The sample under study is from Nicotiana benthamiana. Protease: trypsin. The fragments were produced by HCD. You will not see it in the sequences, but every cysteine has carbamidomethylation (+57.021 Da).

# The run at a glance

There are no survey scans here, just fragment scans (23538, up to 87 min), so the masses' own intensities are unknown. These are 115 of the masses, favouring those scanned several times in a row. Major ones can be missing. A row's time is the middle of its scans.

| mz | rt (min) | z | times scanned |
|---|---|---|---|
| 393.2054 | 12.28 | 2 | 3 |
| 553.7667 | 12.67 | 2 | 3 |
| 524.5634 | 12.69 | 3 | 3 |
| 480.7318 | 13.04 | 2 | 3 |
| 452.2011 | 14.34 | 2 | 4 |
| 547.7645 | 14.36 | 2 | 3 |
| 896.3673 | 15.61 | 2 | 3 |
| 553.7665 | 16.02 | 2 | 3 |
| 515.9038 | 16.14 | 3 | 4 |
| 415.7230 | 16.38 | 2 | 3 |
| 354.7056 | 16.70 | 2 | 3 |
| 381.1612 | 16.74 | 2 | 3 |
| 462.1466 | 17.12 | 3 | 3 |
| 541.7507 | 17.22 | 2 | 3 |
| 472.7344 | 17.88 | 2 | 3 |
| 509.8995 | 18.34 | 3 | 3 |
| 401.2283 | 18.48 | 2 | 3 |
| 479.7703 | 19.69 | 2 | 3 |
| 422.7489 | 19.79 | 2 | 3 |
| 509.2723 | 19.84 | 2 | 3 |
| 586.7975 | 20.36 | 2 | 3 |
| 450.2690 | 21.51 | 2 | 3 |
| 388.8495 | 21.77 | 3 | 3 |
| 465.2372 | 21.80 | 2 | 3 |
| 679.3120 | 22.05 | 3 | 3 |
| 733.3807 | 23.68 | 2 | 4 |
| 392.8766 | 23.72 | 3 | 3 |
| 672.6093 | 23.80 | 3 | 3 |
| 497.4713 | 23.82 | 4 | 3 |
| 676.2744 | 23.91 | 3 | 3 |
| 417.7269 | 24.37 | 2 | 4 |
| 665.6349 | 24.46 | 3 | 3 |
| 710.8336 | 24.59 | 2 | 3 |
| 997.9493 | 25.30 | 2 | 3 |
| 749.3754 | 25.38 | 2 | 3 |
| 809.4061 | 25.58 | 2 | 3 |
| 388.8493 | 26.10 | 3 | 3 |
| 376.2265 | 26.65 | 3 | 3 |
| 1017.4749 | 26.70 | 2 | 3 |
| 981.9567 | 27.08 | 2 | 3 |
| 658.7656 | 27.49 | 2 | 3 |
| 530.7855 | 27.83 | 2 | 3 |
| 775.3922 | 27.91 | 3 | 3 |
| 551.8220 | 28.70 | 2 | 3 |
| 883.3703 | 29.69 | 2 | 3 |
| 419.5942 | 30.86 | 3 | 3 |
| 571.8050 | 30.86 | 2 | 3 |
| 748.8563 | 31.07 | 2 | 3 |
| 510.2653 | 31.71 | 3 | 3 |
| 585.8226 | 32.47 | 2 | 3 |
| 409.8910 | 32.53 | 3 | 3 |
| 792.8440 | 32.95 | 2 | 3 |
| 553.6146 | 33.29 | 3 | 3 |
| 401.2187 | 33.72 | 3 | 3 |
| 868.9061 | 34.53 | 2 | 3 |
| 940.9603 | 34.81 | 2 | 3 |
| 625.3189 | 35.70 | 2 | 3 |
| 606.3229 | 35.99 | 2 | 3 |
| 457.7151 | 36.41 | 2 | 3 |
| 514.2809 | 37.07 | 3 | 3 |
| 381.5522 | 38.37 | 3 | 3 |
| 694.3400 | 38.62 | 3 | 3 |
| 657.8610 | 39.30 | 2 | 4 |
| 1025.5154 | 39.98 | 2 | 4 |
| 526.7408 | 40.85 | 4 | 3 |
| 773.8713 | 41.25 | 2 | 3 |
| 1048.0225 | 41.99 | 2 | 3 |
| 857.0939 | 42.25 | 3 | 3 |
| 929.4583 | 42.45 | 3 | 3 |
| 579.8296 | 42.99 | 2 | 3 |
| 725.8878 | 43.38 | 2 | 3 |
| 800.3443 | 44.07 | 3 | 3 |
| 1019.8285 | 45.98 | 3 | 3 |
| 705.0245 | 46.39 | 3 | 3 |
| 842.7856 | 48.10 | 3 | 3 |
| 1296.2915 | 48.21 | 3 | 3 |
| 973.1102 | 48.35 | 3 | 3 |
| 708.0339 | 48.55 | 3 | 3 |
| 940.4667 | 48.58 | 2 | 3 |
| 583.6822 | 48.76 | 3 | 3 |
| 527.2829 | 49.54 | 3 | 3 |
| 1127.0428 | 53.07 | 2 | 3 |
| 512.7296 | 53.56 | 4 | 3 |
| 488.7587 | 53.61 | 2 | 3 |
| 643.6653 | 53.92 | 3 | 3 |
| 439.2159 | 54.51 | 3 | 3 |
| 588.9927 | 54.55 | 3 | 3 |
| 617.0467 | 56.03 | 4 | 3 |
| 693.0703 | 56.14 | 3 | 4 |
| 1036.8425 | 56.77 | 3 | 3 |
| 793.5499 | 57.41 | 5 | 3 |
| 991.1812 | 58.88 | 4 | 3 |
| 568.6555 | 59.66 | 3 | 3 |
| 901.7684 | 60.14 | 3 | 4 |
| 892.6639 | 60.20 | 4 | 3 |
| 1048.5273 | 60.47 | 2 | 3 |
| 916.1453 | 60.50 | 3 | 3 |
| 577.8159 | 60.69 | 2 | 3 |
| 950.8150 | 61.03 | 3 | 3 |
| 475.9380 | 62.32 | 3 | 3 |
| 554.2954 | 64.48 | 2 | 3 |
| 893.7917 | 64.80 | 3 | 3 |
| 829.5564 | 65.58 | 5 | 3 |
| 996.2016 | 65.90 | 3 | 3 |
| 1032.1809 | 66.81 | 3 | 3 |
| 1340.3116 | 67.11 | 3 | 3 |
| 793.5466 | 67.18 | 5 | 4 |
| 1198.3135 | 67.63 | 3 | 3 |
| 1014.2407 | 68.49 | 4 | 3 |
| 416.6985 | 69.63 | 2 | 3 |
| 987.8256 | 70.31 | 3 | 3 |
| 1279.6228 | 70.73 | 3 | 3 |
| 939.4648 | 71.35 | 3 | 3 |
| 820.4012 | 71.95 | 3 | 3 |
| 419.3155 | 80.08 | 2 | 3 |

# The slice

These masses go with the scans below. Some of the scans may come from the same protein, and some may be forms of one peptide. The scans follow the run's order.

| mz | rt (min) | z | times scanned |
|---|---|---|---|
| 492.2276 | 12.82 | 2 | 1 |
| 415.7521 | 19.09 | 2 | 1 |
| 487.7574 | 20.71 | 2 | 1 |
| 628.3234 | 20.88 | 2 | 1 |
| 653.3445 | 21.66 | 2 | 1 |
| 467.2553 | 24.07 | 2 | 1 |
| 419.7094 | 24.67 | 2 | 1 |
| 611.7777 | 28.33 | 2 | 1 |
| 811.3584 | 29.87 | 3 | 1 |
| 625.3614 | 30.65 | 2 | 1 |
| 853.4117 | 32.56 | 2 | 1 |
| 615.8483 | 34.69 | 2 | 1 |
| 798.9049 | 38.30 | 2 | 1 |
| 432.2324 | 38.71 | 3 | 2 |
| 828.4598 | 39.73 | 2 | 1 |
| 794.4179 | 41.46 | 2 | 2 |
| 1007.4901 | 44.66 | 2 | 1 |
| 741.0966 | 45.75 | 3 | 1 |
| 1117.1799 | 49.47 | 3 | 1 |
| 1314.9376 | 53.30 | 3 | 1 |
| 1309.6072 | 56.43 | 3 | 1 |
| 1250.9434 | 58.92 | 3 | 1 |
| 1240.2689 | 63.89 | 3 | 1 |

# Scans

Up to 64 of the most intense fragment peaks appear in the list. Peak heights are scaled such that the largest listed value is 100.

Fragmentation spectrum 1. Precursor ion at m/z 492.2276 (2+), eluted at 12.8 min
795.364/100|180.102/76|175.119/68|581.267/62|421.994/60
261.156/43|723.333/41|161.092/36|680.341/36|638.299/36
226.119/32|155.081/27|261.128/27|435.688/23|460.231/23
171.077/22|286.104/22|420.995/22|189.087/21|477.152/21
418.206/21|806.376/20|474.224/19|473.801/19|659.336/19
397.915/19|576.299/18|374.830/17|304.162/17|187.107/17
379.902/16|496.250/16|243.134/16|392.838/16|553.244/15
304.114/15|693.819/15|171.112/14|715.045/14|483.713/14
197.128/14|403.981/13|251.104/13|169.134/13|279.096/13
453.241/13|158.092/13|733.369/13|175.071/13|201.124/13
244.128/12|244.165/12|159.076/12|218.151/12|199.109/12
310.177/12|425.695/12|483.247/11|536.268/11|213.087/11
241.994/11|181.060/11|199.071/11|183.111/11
Peptide call: STDVYNER
Probability: 0.99
Next best: nothing close
Fragment matches:
* 158.092 = y1-NH3
* 161.092 = a2
* 171.077 = b2-H2O
* 175.119 = y1
* 189.087 = b2
* 286.104 = b3-H2O
* 304.114 = b3
* 304.162 = y2
* 418.206 = y3
* 483.713 = prec-NH3^2+
* 581.267 = y4
* 680.341 = y5
* 795.364 = y6

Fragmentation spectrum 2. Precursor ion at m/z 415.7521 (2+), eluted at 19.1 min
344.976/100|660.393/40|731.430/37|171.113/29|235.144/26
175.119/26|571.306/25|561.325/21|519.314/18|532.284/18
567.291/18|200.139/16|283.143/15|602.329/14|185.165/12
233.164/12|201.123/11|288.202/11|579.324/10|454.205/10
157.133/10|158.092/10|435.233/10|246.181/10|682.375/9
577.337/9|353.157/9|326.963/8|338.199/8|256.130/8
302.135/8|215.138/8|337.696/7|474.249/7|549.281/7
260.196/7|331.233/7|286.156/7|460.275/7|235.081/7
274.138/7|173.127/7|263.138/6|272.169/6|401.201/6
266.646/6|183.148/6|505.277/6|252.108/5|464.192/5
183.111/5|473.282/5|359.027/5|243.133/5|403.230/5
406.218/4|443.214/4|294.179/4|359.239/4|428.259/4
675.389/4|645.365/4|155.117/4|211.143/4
Peptide call: VAVTEALK
Probability: 0.99
Next best: nothing close
Fragment matches:
* 171.113 = b2
* 260.196 = y2
* 302.135 = int TEA
* 331.233 = y3
* 401.201 = int AVTE
* 460.275 = y4
* 561.325 = y5
* 571.306 = b6
* 660.393 = y6
* 731.430 = y7

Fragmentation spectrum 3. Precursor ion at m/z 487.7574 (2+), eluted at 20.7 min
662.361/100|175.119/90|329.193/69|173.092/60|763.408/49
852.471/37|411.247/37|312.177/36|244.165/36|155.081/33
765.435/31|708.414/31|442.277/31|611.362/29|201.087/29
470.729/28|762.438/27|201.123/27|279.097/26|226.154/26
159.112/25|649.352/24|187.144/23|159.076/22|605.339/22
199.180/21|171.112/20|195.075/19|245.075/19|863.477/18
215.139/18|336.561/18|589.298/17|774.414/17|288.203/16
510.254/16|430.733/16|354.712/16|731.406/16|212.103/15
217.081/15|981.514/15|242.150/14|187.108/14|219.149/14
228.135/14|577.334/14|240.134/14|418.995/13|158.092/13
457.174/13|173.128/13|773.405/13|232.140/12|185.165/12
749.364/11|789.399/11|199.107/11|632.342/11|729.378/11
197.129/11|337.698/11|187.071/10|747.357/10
Peptide call: NPTGYLPGR
Probability: 0.99
Next best: nothing close
Fragment matches:
* 158.092 = y1-NH3
* 175.119 = y1
* 195.075 = b2-NH3
* 212.103 = b2
* 232.140 = y2
* 329.193 = y3
* 430.733 = y8^2+
* 442.277 = y4
* 605.339 = y5
* 662.361 = y6
* 763.408 = y7
Probable second peptide in the scan: AEYDESGPSIVHR/3 at m/z 487.23, with b2 201.087, y2 312.177, y3 411.247, y5 611.362, y6 708.414, y7 765.435, y8 852.471, y9 981.514

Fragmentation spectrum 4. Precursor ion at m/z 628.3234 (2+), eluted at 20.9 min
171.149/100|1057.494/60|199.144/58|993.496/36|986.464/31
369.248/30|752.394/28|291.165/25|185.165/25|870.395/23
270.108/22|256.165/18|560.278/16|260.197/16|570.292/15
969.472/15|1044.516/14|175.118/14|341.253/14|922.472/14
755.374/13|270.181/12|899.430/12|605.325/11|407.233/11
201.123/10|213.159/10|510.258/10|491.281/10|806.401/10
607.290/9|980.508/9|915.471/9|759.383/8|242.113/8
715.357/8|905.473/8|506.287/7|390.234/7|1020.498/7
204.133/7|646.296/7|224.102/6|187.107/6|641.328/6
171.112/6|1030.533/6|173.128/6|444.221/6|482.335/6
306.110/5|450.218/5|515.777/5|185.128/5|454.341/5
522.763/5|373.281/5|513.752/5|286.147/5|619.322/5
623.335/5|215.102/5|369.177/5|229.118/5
Peptide call: VVASM[+15.9949]FNTVSGK
Probability: 0.99
Next best: nothing close
Fragment matches:
* 171.112 = int VA
* 171.149 = a2
* 173.128 = int TV-CO
* 187.107 = y2-NH3
* 199.144 = b2
* 201.123 = int TV
* 204.133 = y2
* 270.181 = b3
* 291.165 = y3
* 306.110 = int ASM[+15.9949]
* 390.234 = y4
* 450.218 = y8^2+
* 491.281 = y5
* 605.325 = y6
* 619.322 = prec-H2O^2+
* 752.394 = y7
* 899.430 = y8
* 986.464 = y9
* 993.496 = y10-CH4SO
* 1057.494 = y10

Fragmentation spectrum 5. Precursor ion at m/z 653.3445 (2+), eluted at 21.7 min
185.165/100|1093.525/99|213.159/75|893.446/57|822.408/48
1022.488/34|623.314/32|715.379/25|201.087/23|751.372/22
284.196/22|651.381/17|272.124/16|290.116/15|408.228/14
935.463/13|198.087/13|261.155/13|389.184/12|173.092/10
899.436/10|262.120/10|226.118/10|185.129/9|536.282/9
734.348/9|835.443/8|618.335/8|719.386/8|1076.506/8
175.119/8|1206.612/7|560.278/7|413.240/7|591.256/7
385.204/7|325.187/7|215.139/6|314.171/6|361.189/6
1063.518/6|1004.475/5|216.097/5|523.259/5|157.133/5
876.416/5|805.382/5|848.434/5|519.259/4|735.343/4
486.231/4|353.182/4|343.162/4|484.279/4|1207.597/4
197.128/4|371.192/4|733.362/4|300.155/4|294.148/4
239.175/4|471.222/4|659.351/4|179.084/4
Peptide call: VLAEAAQSQFNK
Probability: 0.99
Next best: nothing close
Fragment matches:
* 157.133 = int LA-CO
* 173.092 = int AE-CO
* 185.129 = int LA
* 185.165 = a2
* 198.087 = int QS-H2O
* 201.087 = int AE
* 213.159 = b2
* 216.097 = int QS
* 261.155 = y2
* 262.120 = int FN
* 272.124 = int AEA
* 284.196 = b3
* 314.171 = int LAE
* 343.162 = int AEAA
* 408.228 = y3
* 413.240 = b4
* 484.279 = b5
* 519.259 = y4-NH3
* 536.282 = y4
* 623.314 = y5
* 733.362 = y6-H2O
* 734.348 = y6-NH3
* 751.372 = y6
* 805.382 = y7-NH3
* 822.408 = y7
* 876.416 = y8-NH3
* 893.446 = y8
* 1004.475 = y9-H2O
* 1022.488 = y9
* 1076.506 = y10-NH3
* 1093.525 = y10
* 1206.612 = y11

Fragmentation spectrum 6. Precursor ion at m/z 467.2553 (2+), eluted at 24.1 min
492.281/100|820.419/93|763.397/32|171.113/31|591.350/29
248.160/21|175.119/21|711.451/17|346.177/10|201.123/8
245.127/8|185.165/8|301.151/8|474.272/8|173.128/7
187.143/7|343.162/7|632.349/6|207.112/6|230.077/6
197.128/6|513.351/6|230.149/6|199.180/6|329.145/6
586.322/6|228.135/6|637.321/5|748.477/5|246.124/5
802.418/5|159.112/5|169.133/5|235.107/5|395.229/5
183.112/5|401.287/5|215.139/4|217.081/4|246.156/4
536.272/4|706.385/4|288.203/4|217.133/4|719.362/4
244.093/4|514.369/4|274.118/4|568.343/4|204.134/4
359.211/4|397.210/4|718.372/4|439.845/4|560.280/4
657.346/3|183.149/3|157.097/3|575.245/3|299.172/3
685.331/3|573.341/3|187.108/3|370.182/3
Peptide call: LGGDVPFTK
Probability: 0.99
Next best: nothing close
Fragment matches:
* 169.133 = int VP-CO
* 171.113 = b2
* 197.128 = int VP
* 217.133 = int PF-CO
* 228.135 = b3
* 230.077 = int GGD
* 230.149 = y2-H2O
* 245.127 = int PF
* 248.160 = y2
* 329.145 = int GGDV
* 343.162 = b4
* 346.177 = int PFT
* 395.229 = y3
* 474.272 = y4-H2O
* 492.281 = y4
* 573.341 = y5-H2O
* 591.350 = y5
* 763.397 = y7
* 820.419 = y8

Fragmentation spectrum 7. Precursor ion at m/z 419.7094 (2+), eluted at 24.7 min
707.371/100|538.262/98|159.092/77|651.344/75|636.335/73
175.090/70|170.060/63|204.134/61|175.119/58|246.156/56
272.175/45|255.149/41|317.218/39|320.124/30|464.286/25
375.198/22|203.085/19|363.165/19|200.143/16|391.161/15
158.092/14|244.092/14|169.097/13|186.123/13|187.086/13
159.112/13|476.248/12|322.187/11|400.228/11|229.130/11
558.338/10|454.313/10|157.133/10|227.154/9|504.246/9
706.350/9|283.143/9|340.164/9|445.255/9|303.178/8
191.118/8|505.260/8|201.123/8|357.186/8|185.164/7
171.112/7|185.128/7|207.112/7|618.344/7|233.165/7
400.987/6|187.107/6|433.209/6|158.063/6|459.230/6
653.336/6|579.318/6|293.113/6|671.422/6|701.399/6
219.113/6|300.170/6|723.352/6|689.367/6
Peptide call: MAGDFLGK
Probability: 0.99
Next best: nothing close
Fragment matches:
* 175.090 = a2
* 186.123 = y2-H2O
* 187.107 = y2-NH3
* 203.085 = b2
* 204.134 = y2
* 244.092 = int AGD
* 317.218 = y3
* 320.124 = int GDF
* 391.161 = int AGDF
* 433.209 = int GDFL
* 464.286 = y4
* 579.318 = y5
* 636.335 = y6
* 689.367 = y7-H2O
* 707.371 = y7

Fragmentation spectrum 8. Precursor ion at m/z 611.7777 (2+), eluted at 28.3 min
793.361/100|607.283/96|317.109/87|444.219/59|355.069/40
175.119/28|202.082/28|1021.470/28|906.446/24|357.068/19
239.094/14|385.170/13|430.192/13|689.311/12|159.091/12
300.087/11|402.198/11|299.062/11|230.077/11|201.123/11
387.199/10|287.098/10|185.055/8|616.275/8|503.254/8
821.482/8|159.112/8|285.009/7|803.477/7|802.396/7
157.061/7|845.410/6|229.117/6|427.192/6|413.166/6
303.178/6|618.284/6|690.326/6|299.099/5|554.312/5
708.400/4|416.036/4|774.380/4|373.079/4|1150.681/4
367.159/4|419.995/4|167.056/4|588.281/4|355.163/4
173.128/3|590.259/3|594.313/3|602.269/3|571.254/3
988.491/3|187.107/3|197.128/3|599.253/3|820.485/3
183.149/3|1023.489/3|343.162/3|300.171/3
Peptide call: SNDLWYGPDR
Probability: 0.99
Next best: nothing close
Fragment matches:
* 159.091 = immonium W
* 175.119 = y1
* 185.055 = b2-NH3
* 201.123 = int DL-CO
* 202.082 = b2
* 229.117 = int DL
* 230.077 = int ND
* 299.099 = b3-H2O
* 300.171 = int LW
* 317.109 = b3
* 343.162 = int NDL
* 387.199 = y3
* 402.198 = a4
* 413.166 = b4-NH3
* 427.192 = y4-NH3
* 430.192 = b4
* 444.219 = y4
* 590.259 = y5-NH3
* 607.283 = y5
* 616.275 = b5
* 793.361 = y6
* 906.446 = y7
* 1021.470 = y8

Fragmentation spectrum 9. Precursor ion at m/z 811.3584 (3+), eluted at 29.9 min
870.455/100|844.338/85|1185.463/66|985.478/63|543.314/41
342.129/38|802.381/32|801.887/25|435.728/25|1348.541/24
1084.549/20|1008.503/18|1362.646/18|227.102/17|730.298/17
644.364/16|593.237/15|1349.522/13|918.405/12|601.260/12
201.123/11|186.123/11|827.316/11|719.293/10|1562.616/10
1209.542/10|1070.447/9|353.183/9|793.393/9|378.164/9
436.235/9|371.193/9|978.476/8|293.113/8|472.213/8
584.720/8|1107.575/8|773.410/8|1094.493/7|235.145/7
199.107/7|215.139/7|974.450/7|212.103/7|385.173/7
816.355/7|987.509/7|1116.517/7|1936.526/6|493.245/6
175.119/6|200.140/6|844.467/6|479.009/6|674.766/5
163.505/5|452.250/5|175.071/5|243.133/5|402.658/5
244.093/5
Peptide call: REGEEENPEDYVDPETPLGEK
Probability: 0.90
Next best: nothing close
Fragment matches:
* 199.107 = int TP
* 212.103 = int NP
* 227.102 = int PE
* 244.093 = int EN
* 342.129 = int PED
* 378.164 = int DYV
* 435.728 = y8^2+
* 472.213 = b4
* 493.245 = y9^2+
* 543.314 = y5
* 584.720 = b10-NH3^2+
* 593.237 = b10^2+
* 601.260 = b5
* 644.364 = y6
* 674.766 = b11^2+
* 730.298 = b6
* 773.410 = y7
* 827.316 = b7-NH3
* 844.338 = b7
* 870.455 = y8
* 985.478 = y9
* 1070.447 = b9
* 1084.549 = y10
* 1185.463 = b10
* 1348.541 = b11
* 1362.646 = y12
* 1562.616 = b13

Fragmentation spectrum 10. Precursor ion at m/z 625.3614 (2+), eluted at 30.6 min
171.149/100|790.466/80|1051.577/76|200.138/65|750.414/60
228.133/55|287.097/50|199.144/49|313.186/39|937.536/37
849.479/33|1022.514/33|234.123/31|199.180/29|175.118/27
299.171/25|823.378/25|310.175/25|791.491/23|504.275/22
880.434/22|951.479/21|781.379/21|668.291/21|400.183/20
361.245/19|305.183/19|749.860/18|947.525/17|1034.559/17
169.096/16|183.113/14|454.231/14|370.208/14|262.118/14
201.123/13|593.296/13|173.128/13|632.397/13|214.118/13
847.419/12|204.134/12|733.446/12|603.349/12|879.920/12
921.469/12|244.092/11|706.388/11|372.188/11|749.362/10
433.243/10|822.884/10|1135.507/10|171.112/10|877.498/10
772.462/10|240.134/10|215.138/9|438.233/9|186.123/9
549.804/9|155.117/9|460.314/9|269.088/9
Peptide call: VVNFGTTAVTLK
Probability: 0.99
Next best: nothing close
Fragment matches:
* 171.149 = a2
* 199.144 = b2
* 313.186 = b3
* 361.245 = y3
* 460.314 = y4
* 632.397 = y6
* 733.446 = y7
* 772.462 = y8-H2O
* 790.466 = y8
* 937.536 = y9
* 1034.559 = y10-NH3
* 1051.577 = y10
Probable second peptide in the scan: DGNLVFVAGATGK/2 at m/z 624.83, with y2 204.134, b3 287.097, y3 305.183, b4 400.183, y5 433.243, y6 504.275, y7 603.349, y8 750.414, y9 849.479

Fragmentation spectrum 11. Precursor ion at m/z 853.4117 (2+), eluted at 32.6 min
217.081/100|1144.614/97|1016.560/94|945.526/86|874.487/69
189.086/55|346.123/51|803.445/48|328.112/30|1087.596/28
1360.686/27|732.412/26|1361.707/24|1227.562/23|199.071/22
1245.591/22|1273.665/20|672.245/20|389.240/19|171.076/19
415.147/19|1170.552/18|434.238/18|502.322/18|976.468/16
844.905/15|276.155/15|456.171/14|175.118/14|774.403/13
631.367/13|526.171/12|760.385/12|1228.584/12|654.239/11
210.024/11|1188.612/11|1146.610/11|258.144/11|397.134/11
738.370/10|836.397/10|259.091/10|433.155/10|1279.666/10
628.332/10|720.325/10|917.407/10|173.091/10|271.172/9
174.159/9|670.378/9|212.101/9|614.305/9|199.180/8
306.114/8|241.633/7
Peptide call: SEESEGAAAAATELIEK
Probability: 0.99
Next best: nothing close
Fragment matches:
* 173.091 = int AT
* 189.086 = a2
* 199.071 = b2-H2O
* 217.081 = b2
* 258.144 = y2-H2O
* 259.091 = int EE
* 276.155 = y2
* 328.112 = b3-H2O
* 346.123 = b3
* 389.240 = y3
* 415.147 = b4-H2O
* 433.155 = b4
* 502.322 = y4
* 628.332 = y13-H2O^2+
* 631.367 = y5
* 672.245 = b7-H2O
* 732.412 = y6
* 803.445 = y7
* 844.905 = prec-NH3^2+
* 874.487 = y8
* 945.526 = y9
* 1016.560 = y10
* 1087.596 = y11
* 1144.614 = y12
* 1273.665 = y13
* 1360.686 = y14

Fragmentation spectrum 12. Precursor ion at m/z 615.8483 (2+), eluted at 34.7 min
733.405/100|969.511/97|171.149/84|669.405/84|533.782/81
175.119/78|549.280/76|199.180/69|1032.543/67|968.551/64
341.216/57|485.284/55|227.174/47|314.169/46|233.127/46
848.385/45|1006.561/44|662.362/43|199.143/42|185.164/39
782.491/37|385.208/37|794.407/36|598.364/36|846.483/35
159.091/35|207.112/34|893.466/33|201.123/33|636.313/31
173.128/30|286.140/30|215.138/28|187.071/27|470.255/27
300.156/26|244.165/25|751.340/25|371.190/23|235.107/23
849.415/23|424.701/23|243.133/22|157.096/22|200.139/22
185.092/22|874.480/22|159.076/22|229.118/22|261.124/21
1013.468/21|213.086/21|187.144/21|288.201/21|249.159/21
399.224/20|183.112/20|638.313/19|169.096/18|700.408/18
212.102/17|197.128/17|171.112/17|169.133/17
Peptide call: VVDALAIGLGM[+15.9949]R
Probability: 0.99
Next best: nothing close
Fragment matches:
* 171.149 = a2
* 175.119 = y1
* 199.143 = b2
* 286.140 = int VDA
* 300.156 = int DAL
* 314.169 = b3
* 341.216 = int IGLG
* 371.190 = int DALA
* 385.208 = b4
* 399.224 = int VDAL
* 485.284 = y5-CH4SO
* 549.280 = y5
* 598.364 = y6-CH4SO
* 662.362 = y6
* 669.405 = y7-CH4SO
* 733.405 = y7
* 782.491 = y8-CH4SO
* 846.483 = y8
* 968.551 = y10-CH4SO
* 1032.543 = y10

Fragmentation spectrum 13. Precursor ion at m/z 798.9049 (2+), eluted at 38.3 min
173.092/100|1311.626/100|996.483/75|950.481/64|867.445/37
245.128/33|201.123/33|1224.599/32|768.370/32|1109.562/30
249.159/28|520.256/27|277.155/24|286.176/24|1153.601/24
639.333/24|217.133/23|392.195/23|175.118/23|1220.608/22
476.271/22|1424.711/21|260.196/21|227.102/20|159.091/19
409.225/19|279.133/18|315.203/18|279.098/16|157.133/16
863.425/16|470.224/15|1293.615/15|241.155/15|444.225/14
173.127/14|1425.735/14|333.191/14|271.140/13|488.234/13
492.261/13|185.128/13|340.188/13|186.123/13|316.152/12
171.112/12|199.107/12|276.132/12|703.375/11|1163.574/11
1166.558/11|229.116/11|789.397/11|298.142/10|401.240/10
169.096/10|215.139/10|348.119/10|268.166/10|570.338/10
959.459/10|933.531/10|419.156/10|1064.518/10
Peptide call: TAISDIEVEYTDIK
Probability: 0.99
Next best: nothing close
Fragment matches:
* 157.133 = int AI-CO
* 173.092 = b2
* 173.127 = int IS-CO
* 185.128 = int AI
* 201.123 = int IS
* 229.116 = int DI
* 260.196 = y2
* 268.166 = b3-H2O
* 286.176 = b3
* 316.152 = int ISD
* 470.224 = b5-H2O
* 476.271 = y4
* 488.234 = b5
* 639.333 = y5
* 768.370 = y6
* 867.445 = y7
* 996.483 = y8
* 1109.562 = y9
* 1224.599 = y10
* 1293.615 = y11-H2O
* 1311.626 = y11
* 1424.711 = y12

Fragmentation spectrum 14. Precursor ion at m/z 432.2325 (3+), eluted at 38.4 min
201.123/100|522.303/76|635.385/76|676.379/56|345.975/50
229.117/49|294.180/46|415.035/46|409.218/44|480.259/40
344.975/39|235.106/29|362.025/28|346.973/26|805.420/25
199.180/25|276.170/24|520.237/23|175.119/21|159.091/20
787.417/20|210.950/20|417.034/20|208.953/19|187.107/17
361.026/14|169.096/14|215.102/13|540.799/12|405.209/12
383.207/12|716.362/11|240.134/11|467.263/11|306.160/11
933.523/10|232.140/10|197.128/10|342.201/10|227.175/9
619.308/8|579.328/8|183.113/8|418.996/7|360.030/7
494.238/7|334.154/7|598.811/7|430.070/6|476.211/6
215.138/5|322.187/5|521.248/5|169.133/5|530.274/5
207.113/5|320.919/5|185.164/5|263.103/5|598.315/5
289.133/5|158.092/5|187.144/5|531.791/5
Peptide call: VDFKEPVWFK
Probability: 0.99
Next best: nothing close
Fragment matches:
* 159.091 = immonium W
* 187.107 = a2
* 215.102 = b2
* 276.170 = y2-H2O
* 294.180 = y2
* 383.207 = int PVW
* 405.209 = int FKE
* 467.263 = y7^2+
* 480.259 = y3
* 520.237 = int DFKE
* 530.274 = int PVWF
* 531.791 = y8-H2O^2+
* 540.799 = y8^2+
* 579.328 = y4
* 598.315 = y9^2+
* 598.811 = y9^2+ M+1
* 619.308 = b5
* 676.379 = y5
* 716.362 = b6
* 787.417 = y6-H2O
* 805.420 = y6
* 933.523 = y7

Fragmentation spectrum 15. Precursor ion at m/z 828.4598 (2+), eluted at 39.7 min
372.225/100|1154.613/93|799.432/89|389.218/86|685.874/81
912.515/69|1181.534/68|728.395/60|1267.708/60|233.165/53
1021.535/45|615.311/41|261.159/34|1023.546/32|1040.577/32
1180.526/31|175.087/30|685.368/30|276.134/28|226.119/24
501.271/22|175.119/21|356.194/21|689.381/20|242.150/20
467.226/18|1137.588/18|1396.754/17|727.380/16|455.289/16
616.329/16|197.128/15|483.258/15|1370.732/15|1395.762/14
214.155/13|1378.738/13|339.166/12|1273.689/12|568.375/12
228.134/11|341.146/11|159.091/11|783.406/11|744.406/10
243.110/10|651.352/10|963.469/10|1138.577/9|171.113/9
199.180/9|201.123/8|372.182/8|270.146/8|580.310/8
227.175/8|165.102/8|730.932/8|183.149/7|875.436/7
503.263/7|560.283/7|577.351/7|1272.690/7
Peptide call: LFQLNQLALNEPQK
Probability: 0.99
Next best: nothing close
Fragment matches:
* 214.155 = int QL-CO
* 226.119 = int PQ
* 228.134 = int LN
* 233.165 = a2
* 242.150 = int QL
* 243.110 = int NQ
* 261.159 = b2
* 276.134 = int FQ
* 341.146 = int NEP
* 356.194 = int QLN
* 372.225 = y3
* 389.218 = b3
* 483.258 = y4-H2O
* 501.271 = y4
* 503.263 = int FQLN
* 615.311 = y5
* 689.381 = y12-H2O^2+
* 727.380 = b6-NH3
* 728.395 = y6
* 744.406 = b6
* 799.432 = y7
* 912.515 = y8
* 1023.546 = y9-NH3
* 1040.577 = y9
* 1137.588 = y10-NH3
* 1154.613 = y10
* 1267.708 = y11
* 1378.738 = y12-NH3
* 1395.762 = y12
* 1396.754 = y12 M+1

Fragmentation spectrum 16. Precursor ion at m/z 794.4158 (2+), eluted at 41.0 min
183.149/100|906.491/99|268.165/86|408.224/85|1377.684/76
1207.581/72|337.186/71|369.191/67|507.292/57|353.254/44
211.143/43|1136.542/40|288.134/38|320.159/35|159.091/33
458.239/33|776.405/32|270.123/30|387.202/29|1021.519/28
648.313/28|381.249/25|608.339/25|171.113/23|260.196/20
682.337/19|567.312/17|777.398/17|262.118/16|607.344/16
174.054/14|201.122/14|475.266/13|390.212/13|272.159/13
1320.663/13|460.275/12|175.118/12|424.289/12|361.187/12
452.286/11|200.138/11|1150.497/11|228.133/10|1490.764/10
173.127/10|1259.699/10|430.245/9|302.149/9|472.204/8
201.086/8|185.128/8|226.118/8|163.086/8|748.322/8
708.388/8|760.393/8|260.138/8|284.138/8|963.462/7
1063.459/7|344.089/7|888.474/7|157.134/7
Peptide call: PLGLADDPTTFAELK
Probability: 0.99
Next best: nothing close
Fragment matches:
* 157.134 = int LA-CO
* 171.113 = int LG
* 183.149 = a2
* 185.128 = int LA
* 201.086 = int AE
* 211.143 = b2
* 260.196 = y2
* 268.165 = b3
* 302.149 = int TFA-H2O
* 320.159 = int TFA
* 353.254 = a4
* 381.249 = b4
* 424.289 = a5
* 452.286 = b5
* 460.275 = y4
* 567.312 = b6
* 607.344 = y5
* 682.337 = b7
* 708.388 = y6
* 888.474 = y8-H2O
* 906.491 = y8
* 1021.519 = y9
* 1136.542 = y10
* 1207.581 = y11
* 1320.663 = y12
* 1377.684 = y13
* 1490.764 = y14

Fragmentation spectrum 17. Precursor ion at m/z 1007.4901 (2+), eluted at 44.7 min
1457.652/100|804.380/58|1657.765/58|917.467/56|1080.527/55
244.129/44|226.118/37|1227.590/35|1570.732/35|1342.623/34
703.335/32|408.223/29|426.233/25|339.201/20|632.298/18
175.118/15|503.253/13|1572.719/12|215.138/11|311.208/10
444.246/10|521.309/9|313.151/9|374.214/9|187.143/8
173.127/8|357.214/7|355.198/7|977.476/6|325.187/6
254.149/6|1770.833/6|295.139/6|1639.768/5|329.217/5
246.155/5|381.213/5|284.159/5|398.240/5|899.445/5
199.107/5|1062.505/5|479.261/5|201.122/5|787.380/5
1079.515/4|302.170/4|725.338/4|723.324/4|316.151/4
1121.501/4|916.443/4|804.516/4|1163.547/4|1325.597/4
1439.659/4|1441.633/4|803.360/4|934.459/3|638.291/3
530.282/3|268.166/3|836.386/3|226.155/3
Peptide call: no reliable match

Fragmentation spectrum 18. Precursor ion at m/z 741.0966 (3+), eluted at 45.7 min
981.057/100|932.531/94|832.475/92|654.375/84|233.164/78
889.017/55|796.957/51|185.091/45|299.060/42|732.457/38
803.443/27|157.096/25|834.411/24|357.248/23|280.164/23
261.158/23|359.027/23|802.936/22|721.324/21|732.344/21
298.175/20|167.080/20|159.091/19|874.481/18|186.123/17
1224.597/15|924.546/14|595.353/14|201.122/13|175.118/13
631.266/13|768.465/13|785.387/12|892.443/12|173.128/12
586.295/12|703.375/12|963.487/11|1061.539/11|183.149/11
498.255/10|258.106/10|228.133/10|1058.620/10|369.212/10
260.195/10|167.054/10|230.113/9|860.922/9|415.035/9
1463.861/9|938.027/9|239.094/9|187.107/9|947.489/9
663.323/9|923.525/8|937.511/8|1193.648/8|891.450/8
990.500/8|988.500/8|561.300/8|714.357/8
Peptide call: LFPSLAEGQQIIRPLSNPIK
Probability: 0.99
Next best: nothing close
Fragment matches:
* 157.096 = int PS-CO
* 167.080 = int PS-H2O
* 173.128 = int SL-CO
* 185.091 = int PS
* 201.122 = int SL
* 233.164 = a2
* 258.106 = int AEG
* 260.195 = y2
* 261.158 = b2
* 280.164 = int PSL-H2O
* 298.175 = int PSL
* 357.248 = y3
* 369.212 = int PSLA
* 498.255 = int PSLAE
* 654.375 = y6-NH3
* 796.957 = y14^2+
* 832.475 = b15^2+
* 889.017 = y16^2+
* 923.525 = y17-H2O^2+
* 932.531 = y17^2+
* 981.057 = y18^2+
* 1463.861 = y13

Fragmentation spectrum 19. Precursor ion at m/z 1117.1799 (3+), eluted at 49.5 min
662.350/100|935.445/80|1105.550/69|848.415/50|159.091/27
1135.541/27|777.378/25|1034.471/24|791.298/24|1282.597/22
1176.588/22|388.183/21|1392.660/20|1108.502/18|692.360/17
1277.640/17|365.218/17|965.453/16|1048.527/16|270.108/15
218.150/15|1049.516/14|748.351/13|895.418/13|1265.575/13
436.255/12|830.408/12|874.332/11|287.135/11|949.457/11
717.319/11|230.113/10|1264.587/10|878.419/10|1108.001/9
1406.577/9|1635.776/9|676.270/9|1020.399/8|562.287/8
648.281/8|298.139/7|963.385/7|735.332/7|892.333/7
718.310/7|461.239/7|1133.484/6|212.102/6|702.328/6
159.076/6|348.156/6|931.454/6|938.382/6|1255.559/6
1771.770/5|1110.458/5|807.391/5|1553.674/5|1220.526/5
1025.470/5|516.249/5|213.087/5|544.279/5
Peptide call: SAQTPSYLTGEFPGDYGWDTAGLSADPEAFAK
Probability: 0.99
Next best: nothing close
Fragment matches:
* 159.076 = b2
* 159.091 = immonium W
* 212.102 = int QT-H2O
* 213.087 = int DP
* 218.150 = y2
* 230.113 = int QT
* 270.108 = b3-NH3
* 287.135 = b3
* 298.139 = int PEA
* 348.156 = int PSY
* 365.218 = y3
* 388.183 = b4
* 436.255 = y4
* 461.239 = int PSYL
* 544.279 = y11-H2O^2+
* 562.287 = int PSYLT
* 662.350 = y6
* 676.270 = int PGDYGW
* 717.319 = b7-H2O
* 718.310 = b7-NH3
* 735.332 = b7
* 777.378 = y7
* 830.408 = b8-H2O
* 848.415 = b8
* 931.454 = b9-H2O
* 935.445 = y9
* 949.457 = b9
* 1025.470 = y20-H2O^2+
* 1034.471 = y20^2+
* 1048.527 = y10
* 1105.550 = y11
* 1108.001 = y21^2+
* 1108.502 = y21^2+ M+1
* 1176.588 = y12
* 1264.587 = b12-H2O
* 1265.575 = b12-NH3
* 1277.640 = y13
* 1282.597 = b12
* 1392.660 = y14
* 1635.776 = y16
* 1771.770 = b17

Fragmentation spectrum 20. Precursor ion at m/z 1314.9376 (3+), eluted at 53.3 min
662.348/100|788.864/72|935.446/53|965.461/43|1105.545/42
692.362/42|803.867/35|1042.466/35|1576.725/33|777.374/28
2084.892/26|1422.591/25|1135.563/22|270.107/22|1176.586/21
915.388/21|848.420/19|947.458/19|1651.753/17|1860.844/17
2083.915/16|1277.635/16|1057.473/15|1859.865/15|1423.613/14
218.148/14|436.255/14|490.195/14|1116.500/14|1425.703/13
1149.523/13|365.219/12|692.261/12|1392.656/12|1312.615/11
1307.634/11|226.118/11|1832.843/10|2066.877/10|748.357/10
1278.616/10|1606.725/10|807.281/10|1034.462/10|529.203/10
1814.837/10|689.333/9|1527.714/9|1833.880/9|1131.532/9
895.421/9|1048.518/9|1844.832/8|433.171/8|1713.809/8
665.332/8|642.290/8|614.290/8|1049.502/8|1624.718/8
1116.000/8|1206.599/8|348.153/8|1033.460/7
Relative to scan 19, this peptide measures about 593.27 Da heavier. The peaks in common include that scan's y6, y7, y9, y10, y11, y12, y13 and y14.
Peptide call: YLGPFSAQTPSYLTGEFPGDYGW[+15.9949]DTAGLSADPEAFAK
Probability: 0.70
Next best: nothing close
Fragment matches:
* 218.148 = y2
* 270.107 = int PGD
* 348.153 = int PSY
* 365.219 = y3
* 433.171 = int PGDY
* 436.255 = y4
* 490.195 = int W[+15.9949]DTA
* 662.348 = y6
* 665.332 = b6
* 692.261 = int PGDYGW[+15.9949]
* 777.374 = y7
* 788.864 = y15-H2O^2+
* 848.420 = y8
* 935.446 = y9
* 947.458 = b9-H2O
* 965.461 = b9
* 1033.460 = y20-H2O^2+
* 1042.466 = y20^2+
* 1048.518 = y10
* 1105.545 = y11
* 1116.000 = y21^2+
* 1116.500 = y21^2+ M+1
* 1131.532 = b11-H2O
* 1176.586 = y12
* 1277.635 = y13
* 1312.615 = b12
* 1392.656 = y14
* 1425.703 = b13
* 1576.725 = y15-H2O
* 1651.753 = y16
* 1814.837 = y17
* 1859.865 = b17
* 2066.877 = y20-NH3
* 2083.915 = y20

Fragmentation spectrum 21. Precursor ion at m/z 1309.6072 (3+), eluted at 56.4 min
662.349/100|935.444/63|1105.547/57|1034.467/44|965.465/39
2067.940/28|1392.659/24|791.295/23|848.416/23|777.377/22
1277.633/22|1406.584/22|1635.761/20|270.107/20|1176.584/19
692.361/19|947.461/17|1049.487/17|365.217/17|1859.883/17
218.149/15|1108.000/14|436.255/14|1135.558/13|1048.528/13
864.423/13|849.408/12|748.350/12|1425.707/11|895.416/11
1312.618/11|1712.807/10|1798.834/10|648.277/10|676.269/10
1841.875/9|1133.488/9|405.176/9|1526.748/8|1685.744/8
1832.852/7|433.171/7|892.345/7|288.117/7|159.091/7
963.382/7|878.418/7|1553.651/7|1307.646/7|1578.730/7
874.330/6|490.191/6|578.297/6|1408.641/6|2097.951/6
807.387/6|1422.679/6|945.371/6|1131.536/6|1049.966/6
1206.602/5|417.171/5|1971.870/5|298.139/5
Against scan 19, the neutral mass is about 577.28 Da heavier. Recurring here: scan 19's y10, y11, y12, y13, y14, y16, y20^2+ and y21^2+. Moved by the same mass: that scan's b3 to 864.423 (b8 here), b4 to 965.465 (b9 here), b7 to 1312.618 (b12 here), b8 to 1425.707 (b13 here), b9 to 1526.748 (b14 here).
Peptide call: YLGPFSAQTPSYLTGEFPGDYGWDTAGLSADPEAFAK
Probability: 0.99
Next best: nothing close
Fragment matches:
* 159.091 = immonium W
* 218.149 = y2
* 270.107 = int PGD
* 288.117 = int TGE
* 298.139 = int PEA
* 365.217 = y3
* 433.171 = int PGDY
* 436.255 = y4
* 490.191 = int PGDYG
* 578.297 = b5
* 662.349 = y6
* 676.269 = int PGDYGW
* 777.377 = y7
* 848.416 = y8
* 864.423 = b8
* 935.444 = y9
* 947.461 = b9-H2O
* 965.465 = b9
* 1034.467 = y20^2+
* 1048.528 = y10
* 1105.547 = y11
* 1108.000 = y21^2+
* 1131.536 = b11-H2O
* 1176.584 = y12
* 1277.633 = y13
* 1312.618 = b12
* 1392.659 = y14
* 1425.707 = b13
* 1526.748 = b14
* 1578.730 = y15
* 1635.761 = y16
* 1712.807 = b16
* 1798.834 = y17
* 1841.875 = b17-H2O
* 1859.883 = b17
* 2067.940 = y20

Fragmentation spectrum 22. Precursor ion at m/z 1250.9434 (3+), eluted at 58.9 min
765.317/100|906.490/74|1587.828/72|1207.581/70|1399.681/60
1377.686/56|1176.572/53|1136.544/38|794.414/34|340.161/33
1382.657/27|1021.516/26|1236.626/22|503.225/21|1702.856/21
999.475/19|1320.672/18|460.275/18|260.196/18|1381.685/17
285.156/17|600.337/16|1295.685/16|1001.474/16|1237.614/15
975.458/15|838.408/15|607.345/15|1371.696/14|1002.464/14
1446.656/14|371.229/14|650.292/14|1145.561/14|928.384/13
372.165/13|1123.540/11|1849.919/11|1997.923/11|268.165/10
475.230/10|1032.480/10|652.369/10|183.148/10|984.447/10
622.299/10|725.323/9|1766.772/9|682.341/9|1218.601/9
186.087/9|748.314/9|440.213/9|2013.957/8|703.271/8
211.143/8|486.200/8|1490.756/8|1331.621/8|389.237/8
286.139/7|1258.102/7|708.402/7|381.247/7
Compared with scan 16, this peptide measures about 2162.99 Da heavier. Recurring here: scan 16's y5, y8, y9, y10, y11, y12, y13 and y14.
Peptide call: IN[+0.9840]GLPGVGEGNNLYPGGQYFDPLGLADDPTTFAELK
Probability: 0.95
Next best: nothing close
Fragment matches:
* 183.148 = int LP-CO
* 186.087 = int GQ
* 211.143 = int LP
* 260.196 = y2
* 268.165 = int GLP
* 286.139 = b3
* 340.161 = int PGGQ
* 371.229 = y3-H2O
* 381.247 = int PLGL
* 389.237 = y3
* 440.213 = int PGVGE
* 460.275 = y4
* 503.225 = int PGGQY
* 607.345 = y5
* 650.292 = int PGGQYF
* 652.369 = b7
* 794.414 = y15^2+
* 906.490 = y8
* 1021.516 = y9
* 1123.540 = b12
* 1136.544 = y10
* 1176.572 = y22^2+
* 1207.581 = y11
* 1218.601 = b13-H2O
* 1236.626 = b13
* 1258.102 = y23^2+
* 1320.672 = y12
* 1371.696 = a14
* 1377.686 = y13
* 1381.685 = b14-H2O
* 1382.657 = b14-NH3
* 1399.681 = b14
* 1490.756 = y14
* 1587.828 = y15
* 1702.856 = y16
* 1849.919 = y17

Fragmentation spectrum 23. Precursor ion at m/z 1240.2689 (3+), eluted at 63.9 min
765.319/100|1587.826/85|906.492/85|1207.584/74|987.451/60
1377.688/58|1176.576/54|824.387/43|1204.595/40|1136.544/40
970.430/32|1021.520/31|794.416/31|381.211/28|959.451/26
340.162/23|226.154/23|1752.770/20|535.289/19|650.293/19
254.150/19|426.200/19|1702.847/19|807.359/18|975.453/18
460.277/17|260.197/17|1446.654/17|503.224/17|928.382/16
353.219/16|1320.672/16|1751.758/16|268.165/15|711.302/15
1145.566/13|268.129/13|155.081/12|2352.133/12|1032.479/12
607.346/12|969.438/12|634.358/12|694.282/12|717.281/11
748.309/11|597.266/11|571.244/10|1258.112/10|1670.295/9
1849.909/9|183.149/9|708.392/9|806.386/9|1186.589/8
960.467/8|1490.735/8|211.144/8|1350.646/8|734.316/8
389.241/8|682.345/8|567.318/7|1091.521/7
Against scan 16, this peptide measures about 2130.97 Da heavier. Recurring here: that scan's y5, y6, y8, y9, y10, y11, y12 and y13.
Peptide call: IN[-17.0265]GLPGVGDGNNLYPGGQYFDPLGLADDPTTFAELK
Probability: 0.70
Next best: nothing close
Fragment matches:
* 155.081 = int PG
* 183.149 = int LP-CO
* 211.144 = int LP
* 254.150 = int PGV
* 260.197 = y2
* 268.129 = b3
* 268.165 = int GLP
* 340.162 = int PGGQ
* 353.219 = a4
* 381.211 = b4
* 389.241 = y3
* 426.200 = int PGVGD
* 460.277 = y4
* 503.224 = int PGGQY
* 535.289 = b6
* 567.318 = int PLGLAD
* 607.346 = y5
* 634.358 = b7
* 650.293 = int PGGQYF
* 708.392 = y6
* 794.416 = y15^2+
* 906.492 = y8
* 959.451 = b11-H2O
* 1021.520 = y9
* 1091.521 = b12
* 1136.544 = y10
* 1176.576 = y22^2+
* 1186.589 = b13-H2O
* 1204.595 = b13
* 1207.584 = y11
* 1258.112 = y23^2+
* 1320.672 = y12
* 1350.646 = b14-NH3
* 1377.688 = y13
* 1587.826 = y15
* 1702.847 = y16
* 1849.909 = y17
* 2352.133 = y22

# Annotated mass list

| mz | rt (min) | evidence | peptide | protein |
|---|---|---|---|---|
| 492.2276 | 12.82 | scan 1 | STDVYNER | Transmembrane protein 87A-like (A0A1U7XFF5) |
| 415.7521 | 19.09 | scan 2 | VAVTEALK | Valine--tRNA ligase, mitochondrial (A0A1U7X342) |
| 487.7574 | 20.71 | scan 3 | NPTGYLPGR | Transmembrane protein 87A-like (A0A1U7XFF5) |
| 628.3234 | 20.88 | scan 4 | VVASM[+15.9949]FNTVSGK | UDP-glucose 6-dehydrogenase (A0A1U7Y6C2) |
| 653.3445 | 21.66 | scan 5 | VLAEAAQSQFNK | Skin secretory protein xP2 (A0A1U7X8B6) |
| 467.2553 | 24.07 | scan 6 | LGGDVPFTK | Valine--tRNA ligase, mitochondrial (A0A1U7X342) |
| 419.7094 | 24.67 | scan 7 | MAGDFLGK | Skin secretory protein xP2 (A0A1U7X8B6) |
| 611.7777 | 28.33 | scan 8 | SNDLWYGPDR | a variant or close relative of Chlorophyll a-b binding protein, chloroplastic (A0A1U7XZL5) |
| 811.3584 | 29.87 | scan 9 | REGEEENPEDYVDPETPLGEK | Valine--tRNA ligase, mitochondrial (A0A1U7X342) |
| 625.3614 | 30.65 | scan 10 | VVNFGTTAVTLK | non-reducing end alpha-L-arabinofuranosidase (A0A1U7Y4E0) |
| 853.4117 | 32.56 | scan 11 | SEESEGAAAAATELIEK | Ran-binding protein 1 homolog c-like (A0A1U7W0Z8) |
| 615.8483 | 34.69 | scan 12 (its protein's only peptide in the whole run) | VVDALAIGLGM[+15.9949]R | NPL4-like protein 1 (A0A1U7WL01) (rests on one peptide) |
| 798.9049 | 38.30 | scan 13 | TAISDIEVEYTDIK | Valine--tRNA ligase, mitochondrial (A0A1U7X342) |
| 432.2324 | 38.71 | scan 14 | VDFKEPVWFK | Chlorophyll a-b binding protein, chloroplastic (A0A1U7XZL5) |
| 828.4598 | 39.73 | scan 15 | LFQLNQLALNEPQK | D-glycerate 3-kinase, chloroplastic (A0A1U7XQG9) |
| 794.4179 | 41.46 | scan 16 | PLGLADDPTTFAELK | Chlorophyll a-b binding protein, chloroplastic (A0A1U7XZL5) |
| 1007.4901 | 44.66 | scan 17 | unknown | - |
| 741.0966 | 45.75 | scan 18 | LFPSLAEGQQIIRPLSNPIK | dihydroxy-acid dehydratase (A0A1U7YZ94) |
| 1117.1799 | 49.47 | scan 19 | SAQTPSYLTGEFPGDYGWDTAGLSADPEAFAK | Chlorophyll a-b binding protein, chloroplastic (A0A1U7XZL5) |
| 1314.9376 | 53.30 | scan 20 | YLGPFSAQTPSYLTGEFPGDYGW[+15.9949]DTAGLSADPEAFAK (uncertain) | Chlorophyll a-b binding protein, chloroplastic (A0A1U7XZL5), if the peptide is right |
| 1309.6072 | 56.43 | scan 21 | YLGPFSAQTPSYLTGEFPGDYGWDTAGLSADPEAFAK | Chlorophyll a-b binding protein, chloroplastic (A0A1U7XZL5) |
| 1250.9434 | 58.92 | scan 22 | IN[+0.9840]GLPGVGEGNNLYPGGQYFDPLGLADDPTTFAELK | Chlorophyll a-b binding protein, chloroplastic (A0A1U7XZL5) |
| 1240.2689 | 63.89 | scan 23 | IN[-17.0265]GLPGVGDGNNLYPGGQYFDPLGLADDPTTFAELK (uncertain) | a variant or close relative of Chlorophyll a-b binding protein, chloroplastic (A0A1U7XZL5), if the peptide is right |

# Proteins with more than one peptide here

- Scans 1 and 3: 2 peptides of Transmembrane protein 87A-like (LOC104236205, A0A1U7XFF5, Nicotiana sylvestris). These scans cover residues 195-203 and 412-419 of its 507 residues.
- Scans 2, 6, 9 and 13: 4 peptides of Valine--tRNA ligase, mitochondrial (LOC104230233, A0A1U7X342, Nicotiana sylvestris). These scans cover residues 81-101, 288-301, 443-450 and 646-654 of its 1078 residues.
- Scans 5 and 7: 2 peptides of Skin secretory protein xP2 (LOC104231816, A0A1U7X8B6, Nicotiana sylvestris). These scans cover residues 38-49 and 225-232 of its 233 residues.
- Scans 8, 14, 16, 19, 21 and 22: 6 peptides of Chlorophyll a-b binding protein, chloroplastic (LOC104242912, A0A1U7XZL5, Nicotiana sylvestris) or of its close relatives. Scans 20 and 23 may belong here too.